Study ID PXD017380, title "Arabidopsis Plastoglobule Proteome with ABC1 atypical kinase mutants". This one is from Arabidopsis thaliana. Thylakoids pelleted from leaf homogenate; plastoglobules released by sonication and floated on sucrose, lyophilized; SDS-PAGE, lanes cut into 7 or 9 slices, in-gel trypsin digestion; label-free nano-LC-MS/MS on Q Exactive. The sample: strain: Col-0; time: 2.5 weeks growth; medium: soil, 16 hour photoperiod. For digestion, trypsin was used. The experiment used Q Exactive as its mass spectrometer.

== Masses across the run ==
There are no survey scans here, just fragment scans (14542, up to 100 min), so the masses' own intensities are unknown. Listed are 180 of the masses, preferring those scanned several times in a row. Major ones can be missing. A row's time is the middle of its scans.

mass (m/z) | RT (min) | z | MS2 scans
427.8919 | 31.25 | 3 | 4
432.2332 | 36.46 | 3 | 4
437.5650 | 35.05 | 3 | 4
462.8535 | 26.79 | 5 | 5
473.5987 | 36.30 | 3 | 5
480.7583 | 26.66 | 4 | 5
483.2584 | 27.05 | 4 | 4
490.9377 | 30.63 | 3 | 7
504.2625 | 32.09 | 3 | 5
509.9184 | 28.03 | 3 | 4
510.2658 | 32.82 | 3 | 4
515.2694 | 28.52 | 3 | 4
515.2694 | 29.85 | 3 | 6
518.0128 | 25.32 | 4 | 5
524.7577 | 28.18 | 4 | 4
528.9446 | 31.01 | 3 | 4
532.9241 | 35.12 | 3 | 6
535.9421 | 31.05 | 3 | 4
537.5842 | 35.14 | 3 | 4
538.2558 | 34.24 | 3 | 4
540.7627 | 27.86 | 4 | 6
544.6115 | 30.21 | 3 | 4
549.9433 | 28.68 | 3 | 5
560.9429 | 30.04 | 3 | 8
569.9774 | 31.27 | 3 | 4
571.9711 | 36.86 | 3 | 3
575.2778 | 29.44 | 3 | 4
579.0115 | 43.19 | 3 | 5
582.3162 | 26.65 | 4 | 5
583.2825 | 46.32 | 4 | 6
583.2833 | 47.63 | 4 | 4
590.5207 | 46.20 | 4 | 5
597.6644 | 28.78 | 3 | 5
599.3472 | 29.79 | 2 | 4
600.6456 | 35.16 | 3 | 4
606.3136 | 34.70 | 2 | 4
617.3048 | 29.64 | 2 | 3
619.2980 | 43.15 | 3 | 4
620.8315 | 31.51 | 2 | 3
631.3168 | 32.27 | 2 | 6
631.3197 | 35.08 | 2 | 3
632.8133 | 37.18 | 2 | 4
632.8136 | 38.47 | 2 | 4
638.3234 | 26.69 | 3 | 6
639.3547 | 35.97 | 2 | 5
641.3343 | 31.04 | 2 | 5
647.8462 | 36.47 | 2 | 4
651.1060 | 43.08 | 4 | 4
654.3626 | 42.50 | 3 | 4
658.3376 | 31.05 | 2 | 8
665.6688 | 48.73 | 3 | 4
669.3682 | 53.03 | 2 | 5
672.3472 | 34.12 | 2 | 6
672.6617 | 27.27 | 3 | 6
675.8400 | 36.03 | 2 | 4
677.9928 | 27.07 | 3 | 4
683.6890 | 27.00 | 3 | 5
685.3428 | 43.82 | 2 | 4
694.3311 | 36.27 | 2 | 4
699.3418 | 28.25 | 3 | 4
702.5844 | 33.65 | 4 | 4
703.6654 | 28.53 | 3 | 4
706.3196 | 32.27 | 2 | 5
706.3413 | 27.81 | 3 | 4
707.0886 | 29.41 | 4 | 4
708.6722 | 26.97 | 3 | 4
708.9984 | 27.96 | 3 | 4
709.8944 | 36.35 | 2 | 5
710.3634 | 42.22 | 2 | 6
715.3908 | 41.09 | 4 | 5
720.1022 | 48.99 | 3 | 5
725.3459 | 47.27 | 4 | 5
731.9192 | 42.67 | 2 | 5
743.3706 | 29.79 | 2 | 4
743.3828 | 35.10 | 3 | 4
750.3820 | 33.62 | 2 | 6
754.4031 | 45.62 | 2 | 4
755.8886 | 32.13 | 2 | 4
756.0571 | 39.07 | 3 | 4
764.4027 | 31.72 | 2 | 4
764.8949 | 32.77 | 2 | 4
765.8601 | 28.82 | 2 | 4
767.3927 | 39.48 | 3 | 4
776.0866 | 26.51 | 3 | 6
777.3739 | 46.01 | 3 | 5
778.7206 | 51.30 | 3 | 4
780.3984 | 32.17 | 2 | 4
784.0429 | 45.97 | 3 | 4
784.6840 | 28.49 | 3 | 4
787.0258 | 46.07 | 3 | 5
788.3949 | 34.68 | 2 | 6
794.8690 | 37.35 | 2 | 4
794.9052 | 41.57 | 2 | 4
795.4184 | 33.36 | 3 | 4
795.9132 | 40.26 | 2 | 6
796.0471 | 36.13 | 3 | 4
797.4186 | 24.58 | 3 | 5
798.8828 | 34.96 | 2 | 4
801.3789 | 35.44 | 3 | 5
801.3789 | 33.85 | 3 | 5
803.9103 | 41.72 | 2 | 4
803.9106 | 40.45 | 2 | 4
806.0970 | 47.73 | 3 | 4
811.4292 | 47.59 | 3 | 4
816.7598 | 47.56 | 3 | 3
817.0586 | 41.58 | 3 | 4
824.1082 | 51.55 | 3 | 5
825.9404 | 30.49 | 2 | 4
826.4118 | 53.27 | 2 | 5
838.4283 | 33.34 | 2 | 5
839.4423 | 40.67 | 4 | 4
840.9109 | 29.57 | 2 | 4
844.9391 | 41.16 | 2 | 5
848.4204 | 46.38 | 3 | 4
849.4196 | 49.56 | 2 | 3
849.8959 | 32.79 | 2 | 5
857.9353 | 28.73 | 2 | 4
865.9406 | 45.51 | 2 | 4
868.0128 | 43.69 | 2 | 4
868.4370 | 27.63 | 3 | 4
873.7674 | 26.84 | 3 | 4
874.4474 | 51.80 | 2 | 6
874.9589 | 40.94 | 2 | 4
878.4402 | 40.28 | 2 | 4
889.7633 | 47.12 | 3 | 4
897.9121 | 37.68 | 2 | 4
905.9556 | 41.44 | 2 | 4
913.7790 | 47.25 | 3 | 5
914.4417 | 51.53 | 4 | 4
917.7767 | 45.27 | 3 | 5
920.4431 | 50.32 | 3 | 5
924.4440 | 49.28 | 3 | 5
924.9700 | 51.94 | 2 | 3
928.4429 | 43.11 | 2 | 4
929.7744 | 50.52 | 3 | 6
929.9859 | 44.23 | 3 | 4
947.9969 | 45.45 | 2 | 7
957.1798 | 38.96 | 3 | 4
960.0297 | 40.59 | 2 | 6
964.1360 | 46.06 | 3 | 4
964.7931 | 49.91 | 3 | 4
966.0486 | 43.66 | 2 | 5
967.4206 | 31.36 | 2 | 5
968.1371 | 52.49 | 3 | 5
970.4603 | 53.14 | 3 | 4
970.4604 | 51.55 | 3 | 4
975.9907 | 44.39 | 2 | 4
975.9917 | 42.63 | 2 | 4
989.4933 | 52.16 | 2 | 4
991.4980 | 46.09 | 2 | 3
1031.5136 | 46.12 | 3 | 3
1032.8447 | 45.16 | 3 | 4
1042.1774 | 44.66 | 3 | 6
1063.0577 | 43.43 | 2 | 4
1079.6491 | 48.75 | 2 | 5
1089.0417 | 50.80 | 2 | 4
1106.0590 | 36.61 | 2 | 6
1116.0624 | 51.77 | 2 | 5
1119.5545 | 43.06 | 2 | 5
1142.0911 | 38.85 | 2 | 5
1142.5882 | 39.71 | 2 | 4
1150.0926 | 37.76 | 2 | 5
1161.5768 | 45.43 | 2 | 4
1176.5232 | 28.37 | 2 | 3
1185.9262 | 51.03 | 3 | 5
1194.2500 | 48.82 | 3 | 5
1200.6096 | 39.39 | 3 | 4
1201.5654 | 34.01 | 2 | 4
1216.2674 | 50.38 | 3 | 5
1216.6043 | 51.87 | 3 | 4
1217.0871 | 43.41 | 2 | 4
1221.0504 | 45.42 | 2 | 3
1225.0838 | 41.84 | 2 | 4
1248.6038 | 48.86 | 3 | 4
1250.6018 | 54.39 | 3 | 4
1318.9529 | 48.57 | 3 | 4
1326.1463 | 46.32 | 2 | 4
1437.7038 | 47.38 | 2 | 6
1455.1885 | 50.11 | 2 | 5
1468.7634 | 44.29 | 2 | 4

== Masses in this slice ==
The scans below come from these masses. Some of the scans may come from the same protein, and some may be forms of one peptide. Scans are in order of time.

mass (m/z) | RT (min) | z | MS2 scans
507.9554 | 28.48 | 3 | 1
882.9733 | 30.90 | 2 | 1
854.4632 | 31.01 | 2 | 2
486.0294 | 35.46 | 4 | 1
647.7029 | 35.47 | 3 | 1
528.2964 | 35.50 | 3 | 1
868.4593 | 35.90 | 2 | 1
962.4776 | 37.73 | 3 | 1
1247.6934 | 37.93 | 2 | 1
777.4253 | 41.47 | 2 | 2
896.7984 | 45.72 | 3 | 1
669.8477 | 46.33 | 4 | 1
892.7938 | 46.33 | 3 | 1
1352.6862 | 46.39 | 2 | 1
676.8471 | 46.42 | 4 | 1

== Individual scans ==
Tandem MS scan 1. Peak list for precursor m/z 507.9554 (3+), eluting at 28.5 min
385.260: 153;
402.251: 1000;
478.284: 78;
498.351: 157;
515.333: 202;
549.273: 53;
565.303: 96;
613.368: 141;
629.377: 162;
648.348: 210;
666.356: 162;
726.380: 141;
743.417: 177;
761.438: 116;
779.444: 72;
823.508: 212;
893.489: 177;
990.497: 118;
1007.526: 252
Ion assignments:
402.25 → y4+
515.33 → y5+
629.38 → y6+
743.42 → y7+
478.28 → b4+
565.30 → b5+
666.36 → b6+
779.44 → b7+
893.49 → b8+
1007.53 → b9+
726.38 → y7-NH3+
648.35 → b6-H2O+
761.44 → b7-H2O+
990.50 → b9-NH3+
Peptide: VIQHSTINNLGIGR (very strong, 99%)
Source protein: 2-Cys peroxiredoxin BAS1, chloroplastic (BAS1, Q96291) (or a close relative)

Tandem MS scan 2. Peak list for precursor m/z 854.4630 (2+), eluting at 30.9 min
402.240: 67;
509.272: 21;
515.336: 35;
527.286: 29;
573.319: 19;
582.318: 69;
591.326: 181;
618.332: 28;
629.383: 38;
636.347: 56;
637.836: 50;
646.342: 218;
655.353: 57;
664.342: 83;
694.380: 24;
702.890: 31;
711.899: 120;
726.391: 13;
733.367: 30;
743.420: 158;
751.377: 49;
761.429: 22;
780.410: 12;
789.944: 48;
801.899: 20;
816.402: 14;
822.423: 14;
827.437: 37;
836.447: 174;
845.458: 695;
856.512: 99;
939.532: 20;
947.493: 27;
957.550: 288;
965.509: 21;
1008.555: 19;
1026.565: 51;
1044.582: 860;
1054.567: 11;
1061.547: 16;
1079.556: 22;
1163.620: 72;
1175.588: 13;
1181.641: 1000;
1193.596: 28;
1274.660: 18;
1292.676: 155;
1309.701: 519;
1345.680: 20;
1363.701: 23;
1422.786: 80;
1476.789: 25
Relative to scan 1, this peptide measures about 186.07 Da heavier. Shared peaks include scan 1's y5+, y6+ and y7+. Shifted by that mass: that scan's b4+ to 664.34 (b6+ here), b5+ to 751.38 (b7+ here), b7+ to 965.51 (b9+ here), b8+ to 1079.56 (b10+ here), b9+ to 1193.60 (b11+ here).
Ion assignments:
515.34 → y5+
629.38 → y6+
743.42 → y7+
856.51 → y8+
957.55 → y9+
1044.58 → y10+
1181.64 → y11+
591.33 → y11++
1309.70 → y12+
655.35 → y12++
1422.79 → y13+
711.90 → y13++
761.43 → y14++
789.94 → y15++
527.29 → b5+
664.34 → b6+
751.38 → b7+
965.51 → b9+
1079.56 → b10+
1193.60 → b11+
1363.70 → b13+
1476.79 → b14+
726.39 → y7-NH3+
939.53 → y9-H2O+
1026.57 → y10-H2O+
1163.62 → y11-H2O+
582.32 → y11-H2O++
1292.68 → y12-NH3+
702.89 → y13-H2O++
509.27 → b5-H2O+
733.37 → b7-H2O+
947.49 → b9-H2O+
1061.55 → b10-H2O+
1175.59 → b11-H2O+
1345.68 → b13-H2O+
636.35 → a6+
845.46 → precursor-H2O++
Peptide: EGVIQHSTINNLGIGR (very strong, 99%)
Source protein: 2-Cys peroxiredoxin BAS1, chloroplastic (BAS1, Q96291) (or a close relative)

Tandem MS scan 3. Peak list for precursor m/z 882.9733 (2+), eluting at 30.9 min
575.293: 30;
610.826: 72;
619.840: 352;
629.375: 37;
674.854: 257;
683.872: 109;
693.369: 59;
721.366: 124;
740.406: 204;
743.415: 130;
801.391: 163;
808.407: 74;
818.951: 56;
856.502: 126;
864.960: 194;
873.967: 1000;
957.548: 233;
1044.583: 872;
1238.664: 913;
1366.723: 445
Relative to scan 2, this peptide measures about 57.02 Da heavier. The peaks in common include scan 2's y6+, y7+, y8+, y9+ and y10+. Shifted by that mass, divided by the ion's charge: scan 2's b6+ to 721.37, b7+ to 808.41, y11+ to 1238.66, y11++ to 619.84, y12+ to 1366.72.
Ion assignments:
629.38 → y6+
743.42 → y7+
856.50 → y8+
957.55 → y9+
1044.58 → y10+
1238.66 → y11+
619.84 → y11++
1366.72 → y12+
683.87 → y12++
740.41 → y13++
721.37 → b6+
808.41 → b7+
610.83 → y11-H2O++
674.85 → y12-H2O++
693.37 → a6+
873.97 → precursor-H2O++
Peptide: EGVIQH[Carbamidomethyl]STINNLGIGR (strong, 90%)
Source protein: 2-Cys peroxiredoxin BAS1, chloroplastic (BAS1, Q96291) (or a close relative)

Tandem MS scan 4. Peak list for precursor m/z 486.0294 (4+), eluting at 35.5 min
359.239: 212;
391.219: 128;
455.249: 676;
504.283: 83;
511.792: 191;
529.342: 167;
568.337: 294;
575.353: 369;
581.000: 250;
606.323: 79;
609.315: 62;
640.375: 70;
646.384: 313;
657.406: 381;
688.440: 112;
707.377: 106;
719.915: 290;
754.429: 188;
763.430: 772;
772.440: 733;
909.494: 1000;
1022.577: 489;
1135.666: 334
Ion assignments:
359.24 → y3+
529.34 → y5+
657.41 → y6+
772.44 → y7+
909.49 → y8+
455.25 → y8++
1022.58 → y9+
511.79 → y9++
1135.67 → y10+
568.34 → y10++
646.38 → y12++
719.92 → y13++
763.43 → y14++
581.00 → y16+++
707.38 → b7+
640.38 → y6-NH3+
754.43 → y7-H2O+
Peptide: SISKSFGVLIHDQGIALR (very strong, 99%)
Source protein: 2-Cys peroxiredoxin BAS1, chloroplastic (BAS1, Q96291)

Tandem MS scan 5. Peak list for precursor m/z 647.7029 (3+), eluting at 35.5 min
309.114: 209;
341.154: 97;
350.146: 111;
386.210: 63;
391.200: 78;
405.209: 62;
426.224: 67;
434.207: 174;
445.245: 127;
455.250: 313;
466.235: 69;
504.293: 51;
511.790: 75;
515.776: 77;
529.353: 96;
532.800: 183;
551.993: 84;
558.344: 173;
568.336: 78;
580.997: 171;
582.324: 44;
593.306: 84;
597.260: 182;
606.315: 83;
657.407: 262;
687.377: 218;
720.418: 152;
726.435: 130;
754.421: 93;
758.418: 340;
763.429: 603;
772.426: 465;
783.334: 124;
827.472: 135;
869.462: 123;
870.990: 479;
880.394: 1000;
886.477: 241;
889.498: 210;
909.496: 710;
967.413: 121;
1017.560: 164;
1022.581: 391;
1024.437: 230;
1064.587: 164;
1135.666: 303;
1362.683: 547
Same neutral mass as scan 4, in a different charge state and at about the same time. Shared peaks include that scan's y8+, y8++, y9+, y9++, y10+, y10++, y14++ and y16+++.
Ion assignments:
529.35 → y5+
657.41 → y6+
772.43 → y7+
909.50 → y8+
455.25 → y8++
1022.58 → y9+
511.79 → y9++
1135.67 → y10+
568.34 → y10++
763.43 → y14++
827.47 → y15++
870.99 → y16++
581.00 → y16+++
754.42 → y7-H2O+
391.20 → int SFGV
Peptide: SISKSFGVLIHDQGIALR (very strong, 99%)
Source protein: 2-Cys peroxiredoxin BAS1, chloroplastic (BAS1, Q96291)

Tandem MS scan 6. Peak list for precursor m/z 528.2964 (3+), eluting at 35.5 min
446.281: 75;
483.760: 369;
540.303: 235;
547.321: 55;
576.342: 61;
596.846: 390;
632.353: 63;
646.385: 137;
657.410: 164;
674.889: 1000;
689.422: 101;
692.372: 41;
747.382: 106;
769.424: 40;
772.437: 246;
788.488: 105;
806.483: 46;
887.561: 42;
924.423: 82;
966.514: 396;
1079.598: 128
Ion assignments:
657.41 → y6+
772.44 → y7+
966.51 → y8+
483.76 → y8++
1079.60 → y9+
540.30 → y9++
596.85 → y10++
646.39 → y11++
674.89 → y12++
Peptide: SFGVLIH[Carbamidomethyl]DQGIALR (moderate, 75%); something unlisted (very weak, 25%)
Source protein: 2-Cys peroxiredoxin BAS1, chloroplastic (BAS1, Q96291), if the peptide is right

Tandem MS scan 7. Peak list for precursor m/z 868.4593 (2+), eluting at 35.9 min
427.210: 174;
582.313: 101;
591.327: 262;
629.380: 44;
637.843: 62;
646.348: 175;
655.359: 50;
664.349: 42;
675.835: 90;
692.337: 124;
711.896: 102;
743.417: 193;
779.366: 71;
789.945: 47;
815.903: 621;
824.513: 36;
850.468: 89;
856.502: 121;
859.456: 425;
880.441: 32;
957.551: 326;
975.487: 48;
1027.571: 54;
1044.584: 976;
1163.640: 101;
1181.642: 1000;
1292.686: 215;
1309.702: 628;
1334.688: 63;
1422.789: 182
Compared with scan 2, this peptide measures about 27.99 Da heavier. The peaks in common include scan 2's y10+, y11+, y11++, y12+, y12++, y13+, y13++ and y15++. Shifted by that mass: that scan's b6+ to 692.34, b7+ to 779.37.
Ion assignments:
629.38 → y6+
743.42 → y7+
856.50 → y8+
957.55 → y9+
1044.58 → y10+
1181.64 → y11+
591.33 → y11++
1309.70 → y12+
655.36 → y12++
1422.79 → y13+
711.90 → y13++
789.95 → y15++
692.34 → b6+
779.37 → b7+
1334.69 → b12+
1163.64 → y11-H2O+
582.31 → y11-H2O++
1292.69 → y12-NH3+
646.35 → y12-H2O++
975.49 → b9-H2O+
859.46 → precursor-H2O++
Peptide: [Formyl]-EGVIQHSTINNLGIGR (strong, 85%); something unlisted (very weak, 15%)
Source protein: 2-Cys peroxiredoxin BAS1, chloroplastic (BAS1, Q96291) (or a close relative)

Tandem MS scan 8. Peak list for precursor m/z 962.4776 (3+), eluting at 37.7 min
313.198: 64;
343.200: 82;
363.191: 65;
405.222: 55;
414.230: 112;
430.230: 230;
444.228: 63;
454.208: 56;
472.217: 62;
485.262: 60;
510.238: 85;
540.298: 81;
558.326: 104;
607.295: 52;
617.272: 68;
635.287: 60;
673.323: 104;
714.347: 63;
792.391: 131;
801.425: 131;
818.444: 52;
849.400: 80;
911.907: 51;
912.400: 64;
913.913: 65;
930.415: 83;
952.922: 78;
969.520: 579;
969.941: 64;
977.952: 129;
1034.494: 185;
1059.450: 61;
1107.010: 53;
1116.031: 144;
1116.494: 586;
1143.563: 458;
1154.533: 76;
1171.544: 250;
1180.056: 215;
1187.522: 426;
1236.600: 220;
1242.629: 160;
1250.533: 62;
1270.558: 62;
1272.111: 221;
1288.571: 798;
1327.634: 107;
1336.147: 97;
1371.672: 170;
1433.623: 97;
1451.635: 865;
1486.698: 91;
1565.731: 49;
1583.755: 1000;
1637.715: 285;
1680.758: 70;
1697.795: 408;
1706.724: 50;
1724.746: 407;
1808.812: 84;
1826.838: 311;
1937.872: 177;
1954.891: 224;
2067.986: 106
Ion assignments:
430.23 → y4+
558.33 → y5+
801.43 → y7+
969.52 → y9+
485.26 → y9++
1143.56 → y10+
1242.63 → y11+
1371.67 → y12+
1486.70 → y13+
1583.76 → y14+
1697.80 → y15+
849.40 → y15++
1826.84 → y16+
913.91 → y16++
1954.89 → y17+
977.95 → y17++
2067.99 → y18+
1034.49 → y18++
1116.03 → y19++
1180.06 → y20++
1236.60 → y21++
1272.11 → y22++
1336.15 → y23++
343.20 → b3+
414.23 → b4+
818.44 → b7+
1565.73 → y14-H2O+
1680.76 → y15-NH3+
1808.81 → y16-H2O+
1937.87 → y17-NH3+
1107.01 → y19-H2O++
1171.54 → y20-NH3++
1327.63 → y23-NH3++
Peptide: TLQALQYIQENPDEVC[Propionamide]PAGWKPGEK (strong, 90%)
Source protein: 2-Cys peroxiredoxin BAS1, chloroplastic (BAS1, Q96291)

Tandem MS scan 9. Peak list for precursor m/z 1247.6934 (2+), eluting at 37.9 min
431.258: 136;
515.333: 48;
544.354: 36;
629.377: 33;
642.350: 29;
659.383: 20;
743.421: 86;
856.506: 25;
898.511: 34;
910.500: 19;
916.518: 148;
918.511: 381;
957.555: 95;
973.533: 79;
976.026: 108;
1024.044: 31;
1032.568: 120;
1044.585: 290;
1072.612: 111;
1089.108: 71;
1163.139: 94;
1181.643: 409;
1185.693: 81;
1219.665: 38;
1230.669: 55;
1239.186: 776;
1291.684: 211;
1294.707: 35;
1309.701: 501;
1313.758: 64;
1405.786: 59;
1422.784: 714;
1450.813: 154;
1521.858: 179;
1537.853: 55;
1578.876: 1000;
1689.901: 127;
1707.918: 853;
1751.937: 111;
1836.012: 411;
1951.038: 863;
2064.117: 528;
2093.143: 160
Against scan 3, the neutral mass is about 729.44 Da heavier. Shared peaks include that scan's y6+, y7+, y8+, y9+ and y10+. Moved by the same mass: scan 3's b6+ to 1450.81 (b13+ here), b7+ to 1537.85 (b14+ here).
Ion assignments:
515.33 → y5+
629.38 → y6+
743.42 → y7+
856.51 → y8+
957.56 → y9+
1044.59 → y10+
1181.64 → y11+
1309.70 → y12+
1422.78 → y13+
1521.86 → y14+
1578.88 → y15+
1707.92 → y16+
1836.01 → y17+
918.51 → y17++
1951.04 → y18+
976.03 → y18++
2064.12 → y19+
1032.57 → y19++
1089.11 → y20++
544.35 → b5+
659.38 → b6+
916.52 → b8+
973.53 → b9+
1072.61 → b10+
1185.69 → b11+
1313.76 → b12+
1450.81 → b13+
1537.85 → b14+
2093.14 → b19+
1291.68 → y12-H2O+
1689.90 → y16-H2O+
1024.04 → y19-NH3++
898.51 → b8-H2O+
1239.19 → precursor-NH3++
Peptide: GLFIIDKEGVIQHSTINNLGIGR (very strong, 99%)
Source protein: 2-Cys peroxiredoxin BAS1, chloroplastic (BAS1, Q96291) (or a close relative)

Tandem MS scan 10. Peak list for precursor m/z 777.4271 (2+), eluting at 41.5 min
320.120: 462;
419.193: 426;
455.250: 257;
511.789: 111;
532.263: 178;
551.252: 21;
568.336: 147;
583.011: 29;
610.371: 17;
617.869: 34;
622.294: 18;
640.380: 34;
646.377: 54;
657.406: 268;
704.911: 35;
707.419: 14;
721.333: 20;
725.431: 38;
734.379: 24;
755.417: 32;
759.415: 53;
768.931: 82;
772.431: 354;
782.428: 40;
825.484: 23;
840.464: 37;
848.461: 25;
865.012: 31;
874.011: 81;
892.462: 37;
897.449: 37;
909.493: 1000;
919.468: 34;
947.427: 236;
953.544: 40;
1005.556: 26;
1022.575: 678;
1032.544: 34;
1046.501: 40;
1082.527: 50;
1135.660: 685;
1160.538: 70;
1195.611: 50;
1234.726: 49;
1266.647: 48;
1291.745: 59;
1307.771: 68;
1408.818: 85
Relative to scan 5, the neutral mass is about 387.25 Da lighter. Shared peaks include that scan's y6+, y7+, y8+, y8++, y9+, y9++, y10+ and y10++.
Ion assignments:
657.41 → y6+
772.43 → y7+
909.49 → y8+
455.25 → y8++
1022.58 → y9+
511.79 → y9++
1135.66 → y10+
568.34 → y10++
1234.73 → y11+
617.87 → y11++
1291.75 → y12+
646.38 → y12++
320.12 → b3+
419.19 → b4+
782.43 → b7+
897.45 → b8+
1082.53 → b10+
1195.61 → b11+
1266.65 → b12+
640.38 → y6-NH3+
892.46 → y8-NH3+
1005.56 → y9-NH3+
Peptide: [Formyl]-SFGVLIHDQGIALR (moderate, 65%); S[Formyl]FGVLIHDQGIALR (very weak, 25%)
The doubt is over which residue is modified.
Source protein: 2-Cys peroxiredoxin BAS1, chloroplastic (BAS1, Q96291)

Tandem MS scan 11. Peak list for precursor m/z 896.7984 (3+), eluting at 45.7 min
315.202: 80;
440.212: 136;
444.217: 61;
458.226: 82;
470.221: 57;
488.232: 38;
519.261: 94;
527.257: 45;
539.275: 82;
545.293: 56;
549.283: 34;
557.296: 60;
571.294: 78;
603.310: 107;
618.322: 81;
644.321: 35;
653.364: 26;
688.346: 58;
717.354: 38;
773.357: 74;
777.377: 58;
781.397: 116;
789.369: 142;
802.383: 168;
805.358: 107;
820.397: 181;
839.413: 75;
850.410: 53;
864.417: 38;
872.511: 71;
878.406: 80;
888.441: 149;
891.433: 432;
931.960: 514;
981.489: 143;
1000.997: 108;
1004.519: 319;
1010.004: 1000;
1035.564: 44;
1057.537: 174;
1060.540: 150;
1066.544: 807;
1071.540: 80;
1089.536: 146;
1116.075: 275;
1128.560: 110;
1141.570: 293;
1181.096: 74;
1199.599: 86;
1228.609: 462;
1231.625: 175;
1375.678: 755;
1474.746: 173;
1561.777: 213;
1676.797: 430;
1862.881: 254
Ion assignments:
618.32 → y5+
820.40 → y6+
891.43 → y7+
1004.52 → y8+
1141.57 → y9+
571.29 → y9++
1228.61 → y10+
1375.68 → y11+
688.35 → y11++
1474.75 → y12+
1561.78 → y13+
781.40 → y13++
1676.80 → y14+
888.44 → y15++
931.96 → y16++
981.49 → y17++
1010.00 → y18++
1066.54 → y19++
1116.08 → y20++
458.23 → b4+
557.30 → b5+
802.38 → y6-H2O+
1001.00 → y18-H2O++
1057.54 → y19-H2O++
440.21 → b4-H2O+
Peptide: LNTEVLGVSVDSVFSHLAW[Oxidation]VQTDR (strong, 90%)
Source protein: 2-Cys peroxiredoxin BAS1, chloroplastic (BAS1, Q96291) (or a close relative)

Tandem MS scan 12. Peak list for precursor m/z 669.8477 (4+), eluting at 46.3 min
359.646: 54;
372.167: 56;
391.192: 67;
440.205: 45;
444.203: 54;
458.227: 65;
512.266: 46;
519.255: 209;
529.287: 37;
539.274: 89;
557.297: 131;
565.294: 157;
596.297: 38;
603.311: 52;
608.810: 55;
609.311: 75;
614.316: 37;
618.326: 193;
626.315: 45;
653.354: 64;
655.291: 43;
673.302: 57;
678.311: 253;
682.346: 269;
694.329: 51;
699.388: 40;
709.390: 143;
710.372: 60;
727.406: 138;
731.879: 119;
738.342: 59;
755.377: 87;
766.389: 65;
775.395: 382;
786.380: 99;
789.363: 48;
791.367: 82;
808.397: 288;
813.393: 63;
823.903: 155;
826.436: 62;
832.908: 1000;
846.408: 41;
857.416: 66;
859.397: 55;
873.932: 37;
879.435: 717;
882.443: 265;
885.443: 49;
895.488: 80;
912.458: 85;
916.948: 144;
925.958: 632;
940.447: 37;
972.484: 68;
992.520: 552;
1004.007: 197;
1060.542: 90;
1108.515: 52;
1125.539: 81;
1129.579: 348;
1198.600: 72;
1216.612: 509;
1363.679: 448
Against scan 11, the neutral mass is about 12.01 Da lighter. Recurring here: that scan's b4+, b5+ and y5+. Moved by the same mass, divided by the ion's charge: scan 11's y6+ to 808.40, y7+ to 879.44, y8+ to 992.52, y9+ to 1129.58, y9++ to 565.29.
Ion assignments:
391.19 → y3+
519.26 → y4+
618.33 → y5+
808.40 → y6+
879.44 → y7+
992.52 → y8+
1129.58 → y9+
565.29 → y9++
1216.61 → y10+
608.81 → y10++
1363.68 → y11+
682.35 → y11++
731.88 → y12++
775.40 → y13++
832.91 → y14++
882.44 → y15++
925.96 → y16++
1004.01 → y18++
1060.54 → y19++
458.23 → b4+
557.30 → b5+
727.41 → b7+
791.37 → y6-NH3+
1198.60 → y10-H2O+
766.39 → y13-H2O++
823.90 → y14-H2O++
873.93 → y15-NH3++
916.95 → y16-H2O++
653.35 → b6-NH3+
709.39 → b7-H2O+
710.37 → b7-NH3+
895.49 → b9-H2O+
372.17 → int FSH
512.27 → int HLAW[Trp->Kynurenin]
609.31 → y10++ iso1
Peptide: LNTEVLGVSVDSVFSHLAW[Trp->Kynurenin]VQTDR (strong, 90%)
Source protein: 2-Cys peroxiredoxin BAS1, chloroplastic (BAS1, Q96291) (or a close relative)

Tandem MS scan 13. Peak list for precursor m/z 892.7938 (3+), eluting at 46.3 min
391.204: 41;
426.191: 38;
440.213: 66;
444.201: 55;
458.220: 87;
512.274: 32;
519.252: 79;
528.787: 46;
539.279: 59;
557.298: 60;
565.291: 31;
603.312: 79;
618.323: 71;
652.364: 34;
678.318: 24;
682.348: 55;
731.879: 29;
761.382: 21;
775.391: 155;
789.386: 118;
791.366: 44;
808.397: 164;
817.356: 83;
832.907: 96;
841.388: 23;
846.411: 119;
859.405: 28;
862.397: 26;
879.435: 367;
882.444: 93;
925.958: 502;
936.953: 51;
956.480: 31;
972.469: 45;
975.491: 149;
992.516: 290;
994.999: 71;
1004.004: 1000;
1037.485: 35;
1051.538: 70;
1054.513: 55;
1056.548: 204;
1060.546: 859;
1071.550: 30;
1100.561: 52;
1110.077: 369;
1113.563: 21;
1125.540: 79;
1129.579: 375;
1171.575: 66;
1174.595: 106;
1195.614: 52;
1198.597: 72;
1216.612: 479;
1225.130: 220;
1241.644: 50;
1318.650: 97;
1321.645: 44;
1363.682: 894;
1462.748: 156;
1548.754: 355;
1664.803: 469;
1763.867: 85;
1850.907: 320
The same neutral mass as scan 12, in a different charge state and at about the same time. The peaks in common include that scan's y11++, y12++, y13++, y14++, y15++, y16++, y18++ and y19++.
Ion assignments:
519.25 → y4+
618.32 → y5+
808.40 → y6+
879.44 → y7+
992.52 → y8+
1129.58 → y9+
565.29 → y9++
1216.61 → y10+
1363.68 → y11+
682.35 → y11++
1462.75 → y12+
731.88 → y12++
775.39 → y13++
1664.80 → y14+
832.91 → y14++
1763.87 → y15+
882.44 → y15++
1850.91 → y16+
925.96 → y16++
975.49 → y17++
1004.00 → y18++
1060.55 → y19++
1110.08 → y20++
1174.60 → y21++
1225.13 → y22++
458.22 → b4+
557.30 → b5+
791.37 → y6-NH3+
862.40 → y7-NH3+
1198.60 → y10-H2O+
995.00 → y18-H2O++
1051.54 → y19-H2O++
539.28 → b5-H2O+
652.36 → b6-H2O+
Peptide: LNTEVLGVSVDSVFSHLAW[Trp->Kynurenin]VQTDR (strong, 90%)
Source protein: 2-Cys peroxiredoxin BAS1, chloroplastic (BAS1, Q96291) (or a close relative)

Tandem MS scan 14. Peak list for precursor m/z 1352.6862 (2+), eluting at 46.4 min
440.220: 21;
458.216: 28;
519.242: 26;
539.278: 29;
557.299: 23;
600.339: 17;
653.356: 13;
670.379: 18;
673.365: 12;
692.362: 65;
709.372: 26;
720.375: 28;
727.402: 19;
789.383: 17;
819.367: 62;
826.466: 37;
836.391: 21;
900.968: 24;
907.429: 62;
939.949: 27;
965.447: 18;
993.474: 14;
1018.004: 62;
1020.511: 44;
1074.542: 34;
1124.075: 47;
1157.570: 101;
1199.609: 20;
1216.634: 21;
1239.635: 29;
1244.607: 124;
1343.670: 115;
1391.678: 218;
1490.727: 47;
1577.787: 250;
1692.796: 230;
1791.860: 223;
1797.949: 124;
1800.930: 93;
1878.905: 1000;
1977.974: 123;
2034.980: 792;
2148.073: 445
Relative to scan 11, this peptide measures about 15.98 Da heavier. The peaks in common include that scan's b4+ and b5+. Shifted by that mass: that scan's y6+ to 836.39, y7+ to 907.43, y8+ to 1020.51, y9+ to 1157.57, y10+ to 1244.61.
Ion assignments:
519.24 → y4+
836.39 → y6+
907.43 → y7+
1020.51 → y8+
1157.57 → y9+
1244.61 → y10+
1391.68 → y11+
1490.73 → y12+
1577.79 → y13+
789.38 → y13++
1692.80 → y14+
1791.86 → y15+
1878.91 → y16+
939.95 → y16++
1977.97 → y17+
2034.98 → y18+
1018.00 → y18++
2148.07 → y19+
1074.54 → y19++
1124.08 → y20++
458.22 → b4+
557.30 → b5+
670.38 → b6+
727.40 → b7+
826.47 → b8+
1797.95 → b17+
819.37 → y6-NH3+
440.22 → b4-H2O+
539.28 → b5-H2O+
653.36 → b6-NH3+
1199.61 → b22-NH3++
1343.67 → precursor-H2O++
Peptide: LNTEVLGVSVDSVFSHLAW[Dioxidation]VQTDR (moderate, 80%); something unlisted (very weak, 20%)
Source protein: 2-Cys peroxiredoxin BAS1, chloroplastic (BAS1, Q96291) (or a close relative), if the peptide is right

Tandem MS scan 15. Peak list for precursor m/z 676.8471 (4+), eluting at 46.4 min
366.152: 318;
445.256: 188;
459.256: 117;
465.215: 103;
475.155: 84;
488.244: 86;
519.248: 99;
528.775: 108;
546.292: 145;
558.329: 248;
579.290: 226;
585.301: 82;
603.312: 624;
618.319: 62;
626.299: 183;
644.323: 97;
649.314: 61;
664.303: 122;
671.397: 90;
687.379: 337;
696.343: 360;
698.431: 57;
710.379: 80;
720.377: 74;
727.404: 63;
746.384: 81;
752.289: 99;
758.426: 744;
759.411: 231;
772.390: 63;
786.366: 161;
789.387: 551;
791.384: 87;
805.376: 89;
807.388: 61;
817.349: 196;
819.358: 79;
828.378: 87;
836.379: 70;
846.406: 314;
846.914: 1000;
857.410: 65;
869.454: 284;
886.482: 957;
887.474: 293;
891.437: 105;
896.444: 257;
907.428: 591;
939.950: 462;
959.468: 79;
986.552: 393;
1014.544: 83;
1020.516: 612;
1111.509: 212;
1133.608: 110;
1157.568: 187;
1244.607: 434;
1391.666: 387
Relative to scan 11, the neutral mass is about 15.99 Da heavier. Shared peaks include scan 11's y5+. Shifted by that mass, divided by the ion's charge: that scan's y6+ to 836.38, y7+ to 907.43, y8+ to 1020.52, y9+ to 1157.57, y9++ to 579.29.
Ion assignments:
519.25 → y4+
618.32 → y5+
836.38 → y6+
907.43 → y7+
1020.52 → y8+
1157.57 → y9+
579.29 → y9++
1244.61 → y10+
1391.67 → y11+
696.34 → y11++
789.39 → y13++
846.91 → y14++
896.44 → y15++
939.95 → y16++
727.40 → b7+
819.36 → y6-NH3+
710.38 → b7-NH3+
Peptide: LNTEVLGVSVDSVFSHLAW[Dioxidation]VQTDR (strong, 90%)
Source protein: 2-Cys peroxiredoxin BAS1, chloroplastic (BAS1, Q96291) (or a close relative)

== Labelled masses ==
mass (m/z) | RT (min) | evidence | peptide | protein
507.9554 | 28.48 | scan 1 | VIQHSTINNLGIGR | BAS1 (or a close relative)
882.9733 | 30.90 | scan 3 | EGVIQH[Carbamidomethyl]STINNLGIGR | BAS1 (or a close relative)
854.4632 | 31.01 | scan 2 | EGVIQHSTINNLGIGR | BAS1 (or a close relative)
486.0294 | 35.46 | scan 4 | SISKSFGVLIHDQGIALR | BAS1
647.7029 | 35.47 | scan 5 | SISKSFGVLIHDQGIALR | BAS1
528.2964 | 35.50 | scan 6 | SFGVLIH[Carbamidomethyl]DQGIALR (uncertain) | BAS1, if the peptide is right
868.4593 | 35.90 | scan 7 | [Formyl]-EGVIQHSTINNLGIGR | BAS1 (or a close relative)
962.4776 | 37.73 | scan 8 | TLQALQYIQENPDEVC[Propionamide]PAGWKPGEK | BAS1
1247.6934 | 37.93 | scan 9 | GLFIIDKEGVIQHSTINNLGIGR | BAS1 (or a close relative)
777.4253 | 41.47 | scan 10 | [Formyl]-SFGVLIHDQGIALR (site uncertain) | BAS1
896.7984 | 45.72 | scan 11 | LNTEVLGVSVDSVFSHLAW[Oxidation]VQTDR | BAS1 (or a close relative)
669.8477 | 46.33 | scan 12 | LNTEVLGVSVDSVFSHLAW[Trp->Kynurenin]VQTDR | BAS1 (or a close relative)
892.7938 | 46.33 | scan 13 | LNTEVLGVSVDSVFSHLAW[Trp->Kynurenin]VQTDR | BAS1 (or a close relative)
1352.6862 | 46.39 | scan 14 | LNTEVLGVSVDSVFSHLAW[Dioxidation]VQTDR (uncertain) | BAS1 (or a close relative), if the peptide is right
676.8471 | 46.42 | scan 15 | LNTEVLGVSVDSVFSHLAW[Dioxidation]VQTDR | BAS1 (or a close relative)

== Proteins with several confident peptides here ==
- Scans 1, 2, 3, 4, 5, 7, 8, 9, 10, 11, 12, 13 and 15: 7 peptides of 2-Cys peroxiredoxin BAS1, chloroplastic (BAS1, Q96291). These scans cover residues 136-159, 178-218 and 226-250 of its 266 residues. 4 of the peptides could also come from a close relative. Scans 6 and 14 may belong here too.